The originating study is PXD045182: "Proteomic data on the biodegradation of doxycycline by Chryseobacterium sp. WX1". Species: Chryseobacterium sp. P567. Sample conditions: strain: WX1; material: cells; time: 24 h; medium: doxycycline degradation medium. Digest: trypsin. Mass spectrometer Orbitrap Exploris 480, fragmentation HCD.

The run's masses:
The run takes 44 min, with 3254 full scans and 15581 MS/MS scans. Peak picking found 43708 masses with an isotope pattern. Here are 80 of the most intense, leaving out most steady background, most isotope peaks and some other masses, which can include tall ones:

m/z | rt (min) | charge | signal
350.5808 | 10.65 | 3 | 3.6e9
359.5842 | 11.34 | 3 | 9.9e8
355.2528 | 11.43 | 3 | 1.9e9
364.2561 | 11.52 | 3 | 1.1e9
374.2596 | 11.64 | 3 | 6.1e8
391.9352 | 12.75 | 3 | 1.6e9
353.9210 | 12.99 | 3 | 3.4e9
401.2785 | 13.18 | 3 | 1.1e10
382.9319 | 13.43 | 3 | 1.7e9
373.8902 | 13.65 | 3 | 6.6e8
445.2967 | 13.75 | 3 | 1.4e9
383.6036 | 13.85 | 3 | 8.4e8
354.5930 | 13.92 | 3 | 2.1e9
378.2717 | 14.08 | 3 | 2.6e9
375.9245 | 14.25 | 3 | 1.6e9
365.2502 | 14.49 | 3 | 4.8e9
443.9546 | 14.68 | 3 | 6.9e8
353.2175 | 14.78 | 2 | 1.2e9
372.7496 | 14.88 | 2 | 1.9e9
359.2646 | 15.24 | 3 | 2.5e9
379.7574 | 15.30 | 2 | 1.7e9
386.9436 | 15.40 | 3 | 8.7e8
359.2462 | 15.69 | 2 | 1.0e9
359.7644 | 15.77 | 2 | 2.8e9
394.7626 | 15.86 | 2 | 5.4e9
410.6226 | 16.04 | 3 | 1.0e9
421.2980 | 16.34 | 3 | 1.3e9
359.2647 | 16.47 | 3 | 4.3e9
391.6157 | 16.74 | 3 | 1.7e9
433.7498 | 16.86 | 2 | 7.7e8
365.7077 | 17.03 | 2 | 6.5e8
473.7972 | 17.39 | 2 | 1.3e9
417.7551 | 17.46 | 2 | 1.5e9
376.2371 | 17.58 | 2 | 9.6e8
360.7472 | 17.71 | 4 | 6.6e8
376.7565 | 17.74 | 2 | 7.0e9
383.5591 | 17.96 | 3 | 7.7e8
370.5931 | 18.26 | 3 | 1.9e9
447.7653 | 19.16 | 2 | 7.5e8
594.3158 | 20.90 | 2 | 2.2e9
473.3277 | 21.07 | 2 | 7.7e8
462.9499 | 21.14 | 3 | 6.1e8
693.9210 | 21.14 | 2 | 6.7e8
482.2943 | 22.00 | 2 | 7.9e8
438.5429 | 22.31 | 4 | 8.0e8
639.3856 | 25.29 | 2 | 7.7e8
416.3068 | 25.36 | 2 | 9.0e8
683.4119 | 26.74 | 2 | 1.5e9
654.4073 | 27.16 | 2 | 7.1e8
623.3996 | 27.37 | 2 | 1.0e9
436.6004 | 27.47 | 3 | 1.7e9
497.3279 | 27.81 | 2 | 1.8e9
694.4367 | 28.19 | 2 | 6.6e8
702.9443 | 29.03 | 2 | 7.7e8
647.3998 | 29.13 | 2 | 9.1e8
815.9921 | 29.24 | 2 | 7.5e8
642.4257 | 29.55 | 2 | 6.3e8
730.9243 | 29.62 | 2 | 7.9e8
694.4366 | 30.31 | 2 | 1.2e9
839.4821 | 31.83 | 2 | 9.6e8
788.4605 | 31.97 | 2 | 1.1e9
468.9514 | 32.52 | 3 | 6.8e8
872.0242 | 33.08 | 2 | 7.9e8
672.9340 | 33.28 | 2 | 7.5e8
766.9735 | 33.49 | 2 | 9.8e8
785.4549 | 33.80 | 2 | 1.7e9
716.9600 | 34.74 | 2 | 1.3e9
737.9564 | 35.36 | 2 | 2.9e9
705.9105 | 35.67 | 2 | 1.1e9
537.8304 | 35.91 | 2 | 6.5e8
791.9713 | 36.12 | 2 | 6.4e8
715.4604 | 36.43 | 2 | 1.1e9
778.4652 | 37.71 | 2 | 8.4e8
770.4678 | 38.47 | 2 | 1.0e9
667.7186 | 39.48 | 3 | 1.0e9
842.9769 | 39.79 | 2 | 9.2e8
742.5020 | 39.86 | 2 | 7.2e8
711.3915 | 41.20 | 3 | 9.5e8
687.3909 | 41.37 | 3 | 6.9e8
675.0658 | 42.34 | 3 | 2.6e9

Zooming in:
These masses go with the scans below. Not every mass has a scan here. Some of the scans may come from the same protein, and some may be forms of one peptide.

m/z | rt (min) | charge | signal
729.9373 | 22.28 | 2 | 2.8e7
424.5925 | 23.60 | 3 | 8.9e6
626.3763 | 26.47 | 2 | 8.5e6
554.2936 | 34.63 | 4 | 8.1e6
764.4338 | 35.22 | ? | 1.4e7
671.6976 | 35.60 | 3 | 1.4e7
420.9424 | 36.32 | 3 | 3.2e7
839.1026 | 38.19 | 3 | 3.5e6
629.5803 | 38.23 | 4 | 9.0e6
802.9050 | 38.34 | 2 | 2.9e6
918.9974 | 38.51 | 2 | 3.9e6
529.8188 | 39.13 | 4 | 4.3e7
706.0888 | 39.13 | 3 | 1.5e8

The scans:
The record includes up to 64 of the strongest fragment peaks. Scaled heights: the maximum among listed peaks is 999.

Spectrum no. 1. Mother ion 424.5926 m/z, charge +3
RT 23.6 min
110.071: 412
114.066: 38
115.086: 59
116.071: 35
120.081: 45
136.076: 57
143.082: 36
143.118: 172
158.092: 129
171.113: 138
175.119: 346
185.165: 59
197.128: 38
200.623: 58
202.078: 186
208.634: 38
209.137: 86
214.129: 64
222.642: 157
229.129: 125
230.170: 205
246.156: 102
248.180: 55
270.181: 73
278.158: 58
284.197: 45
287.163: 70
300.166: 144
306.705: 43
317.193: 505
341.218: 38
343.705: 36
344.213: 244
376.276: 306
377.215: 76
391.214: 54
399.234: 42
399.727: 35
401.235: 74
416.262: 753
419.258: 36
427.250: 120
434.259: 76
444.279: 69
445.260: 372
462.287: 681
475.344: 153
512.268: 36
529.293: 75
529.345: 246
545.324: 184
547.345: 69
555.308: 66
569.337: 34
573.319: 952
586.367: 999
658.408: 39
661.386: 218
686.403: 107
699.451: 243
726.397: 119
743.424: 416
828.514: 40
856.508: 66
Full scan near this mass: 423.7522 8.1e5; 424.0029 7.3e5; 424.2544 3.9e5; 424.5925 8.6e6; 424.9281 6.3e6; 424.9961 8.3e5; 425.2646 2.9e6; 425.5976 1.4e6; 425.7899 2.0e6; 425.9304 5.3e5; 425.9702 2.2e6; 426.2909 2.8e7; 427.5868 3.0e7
Best candidate: (tmt)-NTQLGLVAAR (confidence 0.99)
From: 3-oxoacyl-[acyl-carrier-protein] synthase 2 (fabF, A0A1Z3W4X1, Chryseobacterium indologenes)
Ions assigned: 115.09 internal-AA-CO; 143.08 internal-AA; 143.12 internal-LG-CO; 158.09 y1-NH3; 171.11 internal-LG; 175.12 y1; 208.63 y4^2+; 229.13 y2-NH3; 230.17 intact tag; 246.16 y2; 270.18 internal-GLV; 284.20 internal-LGL; 300.17 y3-NH3; 317.19 y3; 341.22 internal-GLVA; 344.21 b1; 399.23 y4-NH3; 416.26 y4; 427.25 b2-H2O; 445.26 b2; 529.35 y5; 545.32 a3; 555.31 b3-H2O; 569.34 y6-NH3; 573.32 b3; 586.37 y6; 658.41 a4; 686.40 b4; 699.45 y7; 726.40 b5-NH3; 743.42 b5; 828.51 a6; 856.51 b6

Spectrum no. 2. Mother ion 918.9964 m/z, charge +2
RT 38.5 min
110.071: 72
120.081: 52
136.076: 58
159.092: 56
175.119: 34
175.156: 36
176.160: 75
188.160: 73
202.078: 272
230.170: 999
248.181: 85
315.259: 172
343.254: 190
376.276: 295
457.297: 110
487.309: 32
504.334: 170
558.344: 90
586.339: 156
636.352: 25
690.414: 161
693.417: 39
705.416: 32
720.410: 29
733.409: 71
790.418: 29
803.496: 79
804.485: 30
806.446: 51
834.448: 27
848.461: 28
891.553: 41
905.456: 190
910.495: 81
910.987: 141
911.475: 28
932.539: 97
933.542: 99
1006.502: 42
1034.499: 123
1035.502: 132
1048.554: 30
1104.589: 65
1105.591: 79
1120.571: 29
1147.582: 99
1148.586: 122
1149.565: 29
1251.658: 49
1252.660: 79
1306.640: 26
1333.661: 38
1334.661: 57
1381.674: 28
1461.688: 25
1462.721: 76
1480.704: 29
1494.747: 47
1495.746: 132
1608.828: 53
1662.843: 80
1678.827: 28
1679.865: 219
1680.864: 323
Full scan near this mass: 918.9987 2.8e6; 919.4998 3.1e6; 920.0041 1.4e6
Best candidate: (tmt)-INEFGDELWQK(tmt) (confidence 0.75) / (tmt)-LNEFGDELWQK(tmt) (confidence 0.25)
The I/L forms fit the peaks equally well.
From: T9SS type A sorting domain-containing protein (EU348_04540, A0A411DJF3, Chryseobacterium indologenes)
Ions assigned, assuming the first: 120.08 immonium F; 159.09 immonium W; 230.17 intact tag; 315.26 a1; 343.25 b1; 376.28 y1; 457.30 b2; 487.31 y2-NH3; 504.33 y2; 558.34 a3; 586.34 b3; 690.41 y3; 705.42 a4; 733.41 b4; 803.50 y4; 905.46 b6; 932.54 y5; 933.54 y5 13C; 1006.50 a7; 1034.50 b7; 1035.50 b7 13C; 1104.59 y7; 1105.59 y7 13C; 1147.58 b8; 1148.59 b8 13C; 1251.66 y8; 1333.66 b9; 1334.66 b9 13C; 1494.75 y10

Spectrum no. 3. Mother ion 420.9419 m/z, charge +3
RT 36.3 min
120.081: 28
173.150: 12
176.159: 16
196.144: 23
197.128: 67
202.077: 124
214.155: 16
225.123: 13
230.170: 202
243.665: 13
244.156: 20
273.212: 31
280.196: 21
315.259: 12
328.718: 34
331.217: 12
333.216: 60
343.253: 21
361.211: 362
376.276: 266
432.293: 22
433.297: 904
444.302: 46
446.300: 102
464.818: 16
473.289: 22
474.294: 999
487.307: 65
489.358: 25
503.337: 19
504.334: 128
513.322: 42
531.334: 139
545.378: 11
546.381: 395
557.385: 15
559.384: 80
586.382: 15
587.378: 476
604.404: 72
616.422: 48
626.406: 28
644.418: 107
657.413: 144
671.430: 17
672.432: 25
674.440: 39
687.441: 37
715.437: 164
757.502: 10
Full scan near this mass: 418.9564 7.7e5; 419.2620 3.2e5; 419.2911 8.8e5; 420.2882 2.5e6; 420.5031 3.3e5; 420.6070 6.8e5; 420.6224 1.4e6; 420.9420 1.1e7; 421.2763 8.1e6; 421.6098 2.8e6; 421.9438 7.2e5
Best candidate: (tmt)-MLIQLGK(tmt) (confidence 0.95)
From: 3-oxoacyl-[acyl-carrier-protein] synthase 2 (fabF, A0A1Z3W4X1, Chryseobacterium indologenes)
Ions assigned: 230.17 intact tag; 333.22 a1; 361.21 b1; 376.28 y1; 433.30 y2; 446.30 a2; 474.29 b2; 546.38 y3; 559.38 a3; 587.38 b3; 657.41 y4-NH3; 674.44 y4; 687.44 a4; 715.44 b4

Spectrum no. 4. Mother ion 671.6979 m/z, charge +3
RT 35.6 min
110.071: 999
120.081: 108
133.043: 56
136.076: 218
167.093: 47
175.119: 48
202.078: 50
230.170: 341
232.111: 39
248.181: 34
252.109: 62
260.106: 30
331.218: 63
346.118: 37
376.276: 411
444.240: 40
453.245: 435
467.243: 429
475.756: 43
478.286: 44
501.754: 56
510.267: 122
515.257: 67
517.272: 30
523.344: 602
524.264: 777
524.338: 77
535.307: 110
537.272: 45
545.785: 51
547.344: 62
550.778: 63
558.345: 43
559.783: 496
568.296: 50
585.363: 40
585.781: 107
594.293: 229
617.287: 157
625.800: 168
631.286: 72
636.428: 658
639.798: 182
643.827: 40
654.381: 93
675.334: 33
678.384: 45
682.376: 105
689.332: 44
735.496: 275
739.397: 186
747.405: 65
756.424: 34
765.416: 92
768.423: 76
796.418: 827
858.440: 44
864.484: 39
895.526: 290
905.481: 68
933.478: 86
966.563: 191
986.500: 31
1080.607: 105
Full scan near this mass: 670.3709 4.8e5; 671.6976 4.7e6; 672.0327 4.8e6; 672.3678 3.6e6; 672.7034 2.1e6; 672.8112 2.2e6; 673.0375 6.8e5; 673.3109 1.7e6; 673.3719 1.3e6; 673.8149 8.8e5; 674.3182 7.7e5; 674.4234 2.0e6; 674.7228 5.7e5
Best candidate: (tmt)-TFGFGGHNAC(cam)VLFK(tmt) (confidence 0.99)
From: 3-oxoacyl-[acyl-carrier-protein] synthase 2 (fabF, A0A1Z3W4X1, Chryseobacterium indologenes)
Ions assigned: 110.07 immonium H; 120.08 immonium F; 133.04 immonium C(cam); 230.17 intact tag; 232.11 internal-C(cam)V-CO; 252.11 internal-HN; 260.11 internal-C(cam)V; 331.22 b1; 346.12 internal-NAC(cam); 376.28 y1; 467.24 b7^2+; 478.29 b2; 515.26 b8-H2O^2+; 523.34 y2; 524.26 b8^2+; 535.31 b3; 550.78 b9-H2O^2+; 559.78 b9^2+; 631.29 b10-NH3^2+; 636.43 y3; 639.80 b10^2+; 654.38 a4; 682.38 b4; 689.33 b11^2+; 735.50 y4; 739.40 b5; 768.42 a6; 796.42 b6; 895.53 y5; 905.48 a7; 933.48 b7; 966.56 y6; 1080.61 y7

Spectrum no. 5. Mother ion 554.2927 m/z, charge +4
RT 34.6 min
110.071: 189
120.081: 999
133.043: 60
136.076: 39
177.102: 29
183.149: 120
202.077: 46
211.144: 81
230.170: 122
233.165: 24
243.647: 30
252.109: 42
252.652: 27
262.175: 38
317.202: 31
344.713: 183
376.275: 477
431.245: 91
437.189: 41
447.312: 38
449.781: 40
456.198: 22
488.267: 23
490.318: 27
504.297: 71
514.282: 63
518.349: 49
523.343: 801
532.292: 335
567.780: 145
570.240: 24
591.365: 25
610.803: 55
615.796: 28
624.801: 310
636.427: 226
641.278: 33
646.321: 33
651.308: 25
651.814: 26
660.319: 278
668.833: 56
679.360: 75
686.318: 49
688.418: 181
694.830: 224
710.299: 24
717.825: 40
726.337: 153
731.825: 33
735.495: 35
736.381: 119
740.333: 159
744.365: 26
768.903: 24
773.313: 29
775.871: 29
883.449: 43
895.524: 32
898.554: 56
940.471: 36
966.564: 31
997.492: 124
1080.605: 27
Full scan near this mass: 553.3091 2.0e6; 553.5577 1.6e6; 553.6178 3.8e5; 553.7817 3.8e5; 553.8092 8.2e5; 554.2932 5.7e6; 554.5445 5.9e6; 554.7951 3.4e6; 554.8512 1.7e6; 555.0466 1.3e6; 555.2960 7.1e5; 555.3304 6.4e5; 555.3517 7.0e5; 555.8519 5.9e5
Compared with scan 4, this peptide measures about 201.07 Da heavier. Recurring here: scan 4's y1, y2, y3, y4, y5, y6 and y7. Shifted by that mass: scan 4's b1 to 532.29 (b3 here), b2 to 679.36 (b4 here), b3 to 736.38 (b5 here), b4 to 883.45 (b6 here), b5 to 940.47 (b7 here).
Best candidate: (tmt)-SNTFGFGGHNAC(cam)VLFK(tmt) (confidence 0.99)
From: 3-oxoacyl-[acyl-carrier-protein] synthase 2 (fabF, A0A1Z3W4X1, Chryseobacterium indologenes)
Ions assigned: 110.07 immonium H; 120.08 immonium F; 133.04 immonium C(cam); 230.17 intact tag; 252.11 internal-HN; 262.18 y2^2+; 317.20 b1; 376.28 y1; 431.25 b2; 504.30 a3; 514.28 b3-H2O; 523.34 y2; 532.29 b3; 567.78 b9^2+; 615.80 b10-H2O^2+; 624.80 b10^2+; 636.43 y3; 651.31 b11-H2O^2+; 651.81 b11-H2O^2+ 13C; 660.32 b11^2+; 679.36 b4; 731.83 b12-NH3^2+; 735.50 y4; 736.38 b5; 740.33 b12^2+; 883.45 b6; 895.52 y5; 940.47 b7; 966.56 y6; 997.49 b8; 1080.61 y7

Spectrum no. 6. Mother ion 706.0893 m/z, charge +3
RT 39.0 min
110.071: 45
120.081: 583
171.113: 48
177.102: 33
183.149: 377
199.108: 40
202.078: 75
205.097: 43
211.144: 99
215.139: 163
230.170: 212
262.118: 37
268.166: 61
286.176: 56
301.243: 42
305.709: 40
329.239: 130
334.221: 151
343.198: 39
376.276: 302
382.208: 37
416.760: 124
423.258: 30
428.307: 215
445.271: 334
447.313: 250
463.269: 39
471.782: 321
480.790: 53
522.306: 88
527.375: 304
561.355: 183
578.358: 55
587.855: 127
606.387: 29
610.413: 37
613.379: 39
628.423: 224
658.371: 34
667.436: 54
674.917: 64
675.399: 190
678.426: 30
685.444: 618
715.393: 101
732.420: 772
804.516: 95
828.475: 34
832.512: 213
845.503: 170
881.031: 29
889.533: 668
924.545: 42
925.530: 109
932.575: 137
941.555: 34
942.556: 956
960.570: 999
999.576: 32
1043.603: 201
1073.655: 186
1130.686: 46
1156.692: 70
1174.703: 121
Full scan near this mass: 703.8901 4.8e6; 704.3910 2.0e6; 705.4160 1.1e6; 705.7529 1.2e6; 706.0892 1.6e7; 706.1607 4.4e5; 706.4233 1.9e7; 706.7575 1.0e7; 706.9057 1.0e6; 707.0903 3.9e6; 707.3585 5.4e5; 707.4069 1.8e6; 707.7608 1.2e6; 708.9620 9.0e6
Best candidate: (tmt)-VVVTGFGAITPIGNNAK(tmt) (confidence 0.99)
From: 3-oxoacyl-[acyl-carrier-protein] synthase 2 (fabF, A0A1Z3W4X1, Chryseobacterium indologenes)
Ions assigned: 120.08 immonium F; 171.11 internal-IG; 177.10 internal-GF-CO; 183.15 internal-PI-CO; 199.11 internal-TP; 205.10 internal-GF; 211.14 internal-PI; 215.14 internal-IT; 230.17 intact tag; 262.12 internal-GFG; 268.17 internal-PIG; 286.18 internal-AIT; 301.24 a1; 329.24 b1; 343.20 internal-GAIT; 376.28 y1; 382.21 internal-PIGN; 423.26 y6^2+; 428.31 b2; 447.31 y2; 463.27 y7-NH3^2+; 471.78 y7^2+; 522.31 y8^2+; 527.38 b3; 561.36 y3; 610.41 b4-H2O; 628.42 b4; 658.37 y4-NH3; 667.44 b5-H2O; 675.40 y4; 685.44 b5; 715.39 y5-NH3; 732.42 y5; 804.52 a6; 828.48 y6-NH3; 832.51 b6; 845.50 y6; 889.53 b7; 925.53 y7-NH3; 932.58 a8; 942.56 y7; 960.57 b8; 1043.60 y8; 1073.66 b9; 1156.69 y9; 1174.70 b10

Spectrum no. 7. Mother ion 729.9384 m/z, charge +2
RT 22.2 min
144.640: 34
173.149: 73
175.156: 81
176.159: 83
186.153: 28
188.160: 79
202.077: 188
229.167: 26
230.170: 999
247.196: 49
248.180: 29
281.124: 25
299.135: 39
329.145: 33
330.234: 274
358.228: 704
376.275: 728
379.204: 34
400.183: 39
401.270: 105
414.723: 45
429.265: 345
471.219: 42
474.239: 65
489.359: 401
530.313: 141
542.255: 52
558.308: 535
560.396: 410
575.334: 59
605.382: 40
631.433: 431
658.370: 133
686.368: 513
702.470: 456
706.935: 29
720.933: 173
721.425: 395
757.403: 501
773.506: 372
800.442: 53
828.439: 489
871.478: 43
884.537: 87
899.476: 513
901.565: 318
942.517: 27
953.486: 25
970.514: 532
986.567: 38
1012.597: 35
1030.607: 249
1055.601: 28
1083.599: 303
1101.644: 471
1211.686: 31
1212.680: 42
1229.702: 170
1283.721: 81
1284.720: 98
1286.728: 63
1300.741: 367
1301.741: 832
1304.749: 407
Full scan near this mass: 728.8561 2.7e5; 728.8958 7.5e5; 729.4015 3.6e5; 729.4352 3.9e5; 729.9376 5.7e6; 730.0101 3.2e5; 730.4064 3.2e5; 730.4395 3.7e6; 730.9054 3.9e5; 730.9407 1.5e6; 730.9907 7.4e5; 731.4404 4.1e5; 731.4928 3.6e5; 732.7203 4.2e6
Best candidate: (tmt)-QAEQAAAALK(tmt) (confidence 0.99)
From: ParB/RepB/Spo0J family partition protein (EG352_20925, A0A5R9PPI8, Chryseobacterium indologenes)
Ions assigned: 230.17 intact tag; 329.15 internal-AEQ; 330.23 a1; 358.23 b1; 376.28 y1; 400.18 internal-AEQA; 401.27 a2; 429.27 b2; 489.36 y2; 530.31 a3; 558.31 b3; 560.40 y3; 631.43 y4; 658.37 a4; 686.37 b4; 702.47 y5; 720.93 prec-H2O^2+; 721.43 prec-NH3^2+; 757.40 b5; 773.51 y6; 800.44 a6; 828.44 b6; 871.48 a7; 884.54 y7-NH3; 899.48 b7; 901.57 y7; 942.52 a8; 953.49 b8-NH3; 970.51 b8; 1012.60 y8-H2O; 1030.61 y8; 1055.60 a9; 1083.60 b9; 1101.64 y9

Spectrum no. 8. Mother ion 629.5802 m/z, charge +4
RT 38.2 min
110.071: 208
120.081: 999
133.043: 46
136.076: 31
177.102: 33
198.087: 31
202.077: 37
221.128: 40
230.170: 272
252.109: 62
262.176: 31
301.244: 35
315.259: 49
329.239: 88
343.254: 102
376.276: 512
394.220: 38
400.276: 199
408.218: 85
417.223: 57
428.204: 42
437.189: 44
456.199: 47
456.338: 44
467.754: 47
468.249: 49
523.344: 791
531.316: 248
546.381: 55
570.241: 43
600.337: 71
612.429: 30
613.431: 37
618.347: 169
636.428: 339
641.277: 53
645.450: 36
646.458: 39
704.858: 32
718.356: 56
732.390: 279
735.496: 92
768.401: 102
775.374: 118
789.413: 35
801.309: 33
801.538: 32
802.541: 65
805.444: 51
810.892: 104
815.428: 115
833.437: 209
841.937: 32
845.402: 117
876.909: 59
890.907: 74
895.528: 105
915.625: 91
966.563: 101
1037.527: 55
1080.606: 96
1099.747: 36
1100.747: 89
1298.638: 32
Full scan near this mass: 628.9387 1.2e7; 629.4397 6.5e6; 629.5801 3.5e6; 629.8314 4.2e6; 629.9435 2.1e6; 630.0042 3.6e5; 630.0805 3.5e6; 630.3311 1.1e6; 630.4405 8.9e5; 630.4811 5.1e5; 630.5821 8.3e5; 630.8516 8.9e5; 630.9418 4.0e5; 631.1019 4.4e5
Compared with scan 5, this peptide measures about 301.15 Da heavier. Recurring here: that scan's y1, y2, y2^2+, y3, y4, y5, y6 and y7. Moved by the same mass: scan 5's b1 to 618.35 (b4 here), b2 to 732.39 (b5 here), b3 to 833.44 (b6 here), b5 to 1037.53 (b8 here), b8 to 1298.64 (b11 here).
Best candidate: (tmt)-VAMSNTFGFGGHNAC(cam)VLFK(tmt) (confidence 0.99)
From: 3-oxoacyl-[acyl-carrier-protein] synthase 2 (fabF, A0A1Z3W4X1, Chryseobacterium indologenes)
Ions assigned: 110.07 immonium H; 120.08 immonium F; 133.04 immonium C(cam); 230.17 intact tag; 252.11 internal-HN; 262.18 y2^2+; 301.24 a1; 329.24 b1; 376.28 y1; 400.28 b2; 523.34 y2; 531.32 b3; 600.34 b4-H2O; 618.35 b4; 636.43 y3; 718.36 b12^2+; 732.39 b5; 735.50 y4; 768.40 y12^2+; 775.37 b13^2+; 805.44 a6; 810.89 b14^2+; 815.43 b6-H2O; 833.44 b6; 841.94 y13^2+; 890.91 b15^2+; 895.53 y5; 966.56 y6; 1037.53 b8; 1080.61 y7; 1298.64 b11

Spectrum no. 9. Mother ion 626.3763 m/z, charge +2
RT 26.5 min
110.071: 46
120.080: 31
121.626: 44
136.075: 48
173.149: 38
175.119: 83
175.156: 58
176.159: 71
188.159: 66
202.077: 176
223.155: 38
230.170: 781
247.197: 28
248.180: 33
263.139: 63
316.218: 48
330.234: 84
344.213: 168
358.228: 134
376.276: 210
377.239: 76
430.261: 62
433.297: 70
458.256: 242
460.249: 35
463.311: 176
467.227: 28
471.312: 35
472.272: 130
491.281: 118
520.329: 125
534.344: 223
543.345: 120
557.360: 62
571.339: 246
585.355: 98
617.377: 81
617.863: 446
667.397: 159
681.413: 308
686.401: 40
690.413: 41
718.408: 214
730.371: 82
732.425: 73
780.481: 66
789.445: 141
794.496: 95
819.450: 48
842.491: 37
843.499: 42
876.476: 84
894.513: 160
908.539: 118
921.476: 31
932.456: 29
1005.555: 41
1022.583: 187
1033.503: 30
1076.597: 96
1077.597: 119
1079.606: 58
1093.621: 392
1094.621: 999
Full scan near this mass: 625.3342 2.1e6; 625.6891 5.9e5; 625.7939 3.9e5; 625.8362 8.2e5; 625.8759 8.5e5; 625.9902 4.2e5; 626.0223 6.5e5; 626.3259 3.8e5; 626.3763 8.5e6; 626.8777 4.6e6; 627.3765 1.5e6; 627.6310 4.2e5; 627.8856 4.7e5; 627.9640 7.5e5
Best candidate: (tmt)-NNLFASK(tmt) (confidence 0.85)
From: DUF1016 domain-containing protein (EG352_19625, A0A5R9PTP1, Chryseobacterium indologenes)
Ions assigned: 120.08 immonium F; 230.17 intact tag; 316.22 a1; 344.21 b1; 376.28 y1; 430.26 a2; 458.26 b2; 463.31 y2; 534.34 y3; 543.35 a3; 571.34 b3; 617.86 prec-NH3^2+; 681.41 y4; 690.41 a4; 718.41 b4; 789.45 b5; 794.50 y5; 876.48 b6; 908.54 y6

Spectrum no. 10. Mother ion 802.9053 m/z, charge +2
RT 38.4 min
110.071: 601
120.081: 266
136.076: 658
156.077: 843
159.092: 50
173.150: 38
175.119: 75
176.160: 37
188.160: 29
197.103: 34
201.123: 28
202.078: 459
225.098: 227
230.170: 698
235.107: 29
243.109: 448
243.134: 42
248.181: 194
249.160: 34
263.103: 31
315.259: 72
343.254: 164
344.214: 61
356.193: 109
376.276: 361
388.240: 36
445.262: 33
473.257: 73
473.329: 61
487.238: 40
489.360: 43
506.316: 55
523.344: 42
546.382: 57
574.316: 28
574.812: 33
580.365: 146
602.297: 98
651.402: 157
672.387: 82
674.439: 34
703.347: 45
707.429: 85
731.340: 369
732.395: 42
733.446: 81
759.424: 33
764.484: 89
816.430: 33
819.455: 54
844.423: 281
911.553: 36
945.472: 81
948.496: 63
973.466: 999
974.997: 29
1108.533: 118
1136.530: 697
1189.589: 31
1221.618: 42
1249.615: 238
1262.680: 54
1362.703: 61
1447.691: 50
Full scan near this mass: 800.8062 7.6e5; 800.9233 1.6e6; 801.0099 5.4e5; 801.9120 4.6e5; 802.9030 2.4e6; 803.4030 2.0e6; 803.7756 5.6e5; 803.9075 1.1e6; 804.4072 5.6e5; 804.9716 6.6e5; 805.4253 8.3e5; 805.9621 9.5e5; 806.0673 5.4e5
Best candidate: (tmt)-NEEELEYILSH (confidence 0.99)
From: ParB/RepB/Spo0J family partition protein (EG352_20925, A0A5R9PPI8, Chryseobacterium indologenes)
Ions assigned: 110.07 immonium H; 136.08 immonium Y; 156.08 y1; 201.12 internal-LS; 225.10 y2-H2O; 230.17 intact tag; 243.11 y2; 243.13 internal-EL; 344.21 b1; 356.19 y3; 445.26 a2; 473.26 b2; 602.30 b3; 703.35 a4; 731.34 b4; 816.43 a5; 844.42 b5; 945.47 a6; 973.47 b6; 1108.53 a7; 1136.53 b7; 1221.62 a8; 1249.62 b8; 1362.70 b9

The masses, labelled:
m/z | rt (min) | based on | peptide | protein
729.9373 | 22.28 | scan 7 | (tmt)-QAEQAAAALK(tmt) | ParB/RepB/Spo0J family partition protein (A0A5R9PPI8)
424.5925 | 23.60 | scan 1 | (tmt)-NTQLGLVAAR | fabF
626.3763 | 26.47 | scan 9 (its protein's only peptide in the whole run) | (tmt)-NNLFASK(tmt) | DUF1016 domain-containing protein (A0A5R9PTP1) (rests on one peptide)
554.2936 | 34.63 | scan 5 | (tmt)-SNTFGFGGHNAC(cam)VLFK(tmt) | fabF
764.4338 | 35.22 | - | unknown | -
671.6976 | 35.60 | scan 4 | (tmt)-TFGFGGHNAC(cam)VLFK(tmt) | fabF
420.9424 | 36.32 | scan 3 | (tmt)-MLIQLGK(tmt) | fabF
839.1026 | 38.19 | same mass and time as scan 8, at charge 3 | (tmt)-VAMSNTFGFGGHNAC(cam)VLFK(tmt) | fabF
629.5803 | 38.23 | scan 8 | (tmt)-VAMSNTFGFGGHNAC(cam)VLFK(tmt) | fabF
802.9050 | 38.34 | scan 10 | (tmt)-NEEELEYILSH | ParB/RepB/Spo0J family partition protein (A0A5R9PPI8)
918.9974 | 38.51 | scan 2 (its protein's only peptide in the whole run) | (tmt)-INEFGDELWQK(tmt) (I or L uncertain) | T9SS type A sorting domain-containing protein (A0A411DJF3) (rests on one peptide)
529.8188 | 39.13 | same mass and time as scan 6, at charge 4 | (tmt)-VVVTGFGAITPIGNNAK(tmt) | fabF
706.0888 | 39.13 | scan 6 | (tmt)-VVVTGFGAITPIGNNAK(tmt) | fabF

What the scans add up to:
- Scans 1, 3, 4, 5, 6 and 8: 6 peptides of 3-oxoacyl-[acyl-carrier-protein] synthase 2 (fabF, A0A1Z3W4X1, Chryseobacterium indologenes). These scans cover residues 6-22, 74-83, 176-182 and 394-412 of its 414 residues.
- Scans 7 and 10: 2 peptides of ParB/RepB/Spo0J family partition protein (EG352_20925, A0A5R9PPI8, Chryseobacterium indologenes). These scans cover residues 223-232 and 284-294 of its 296 residues.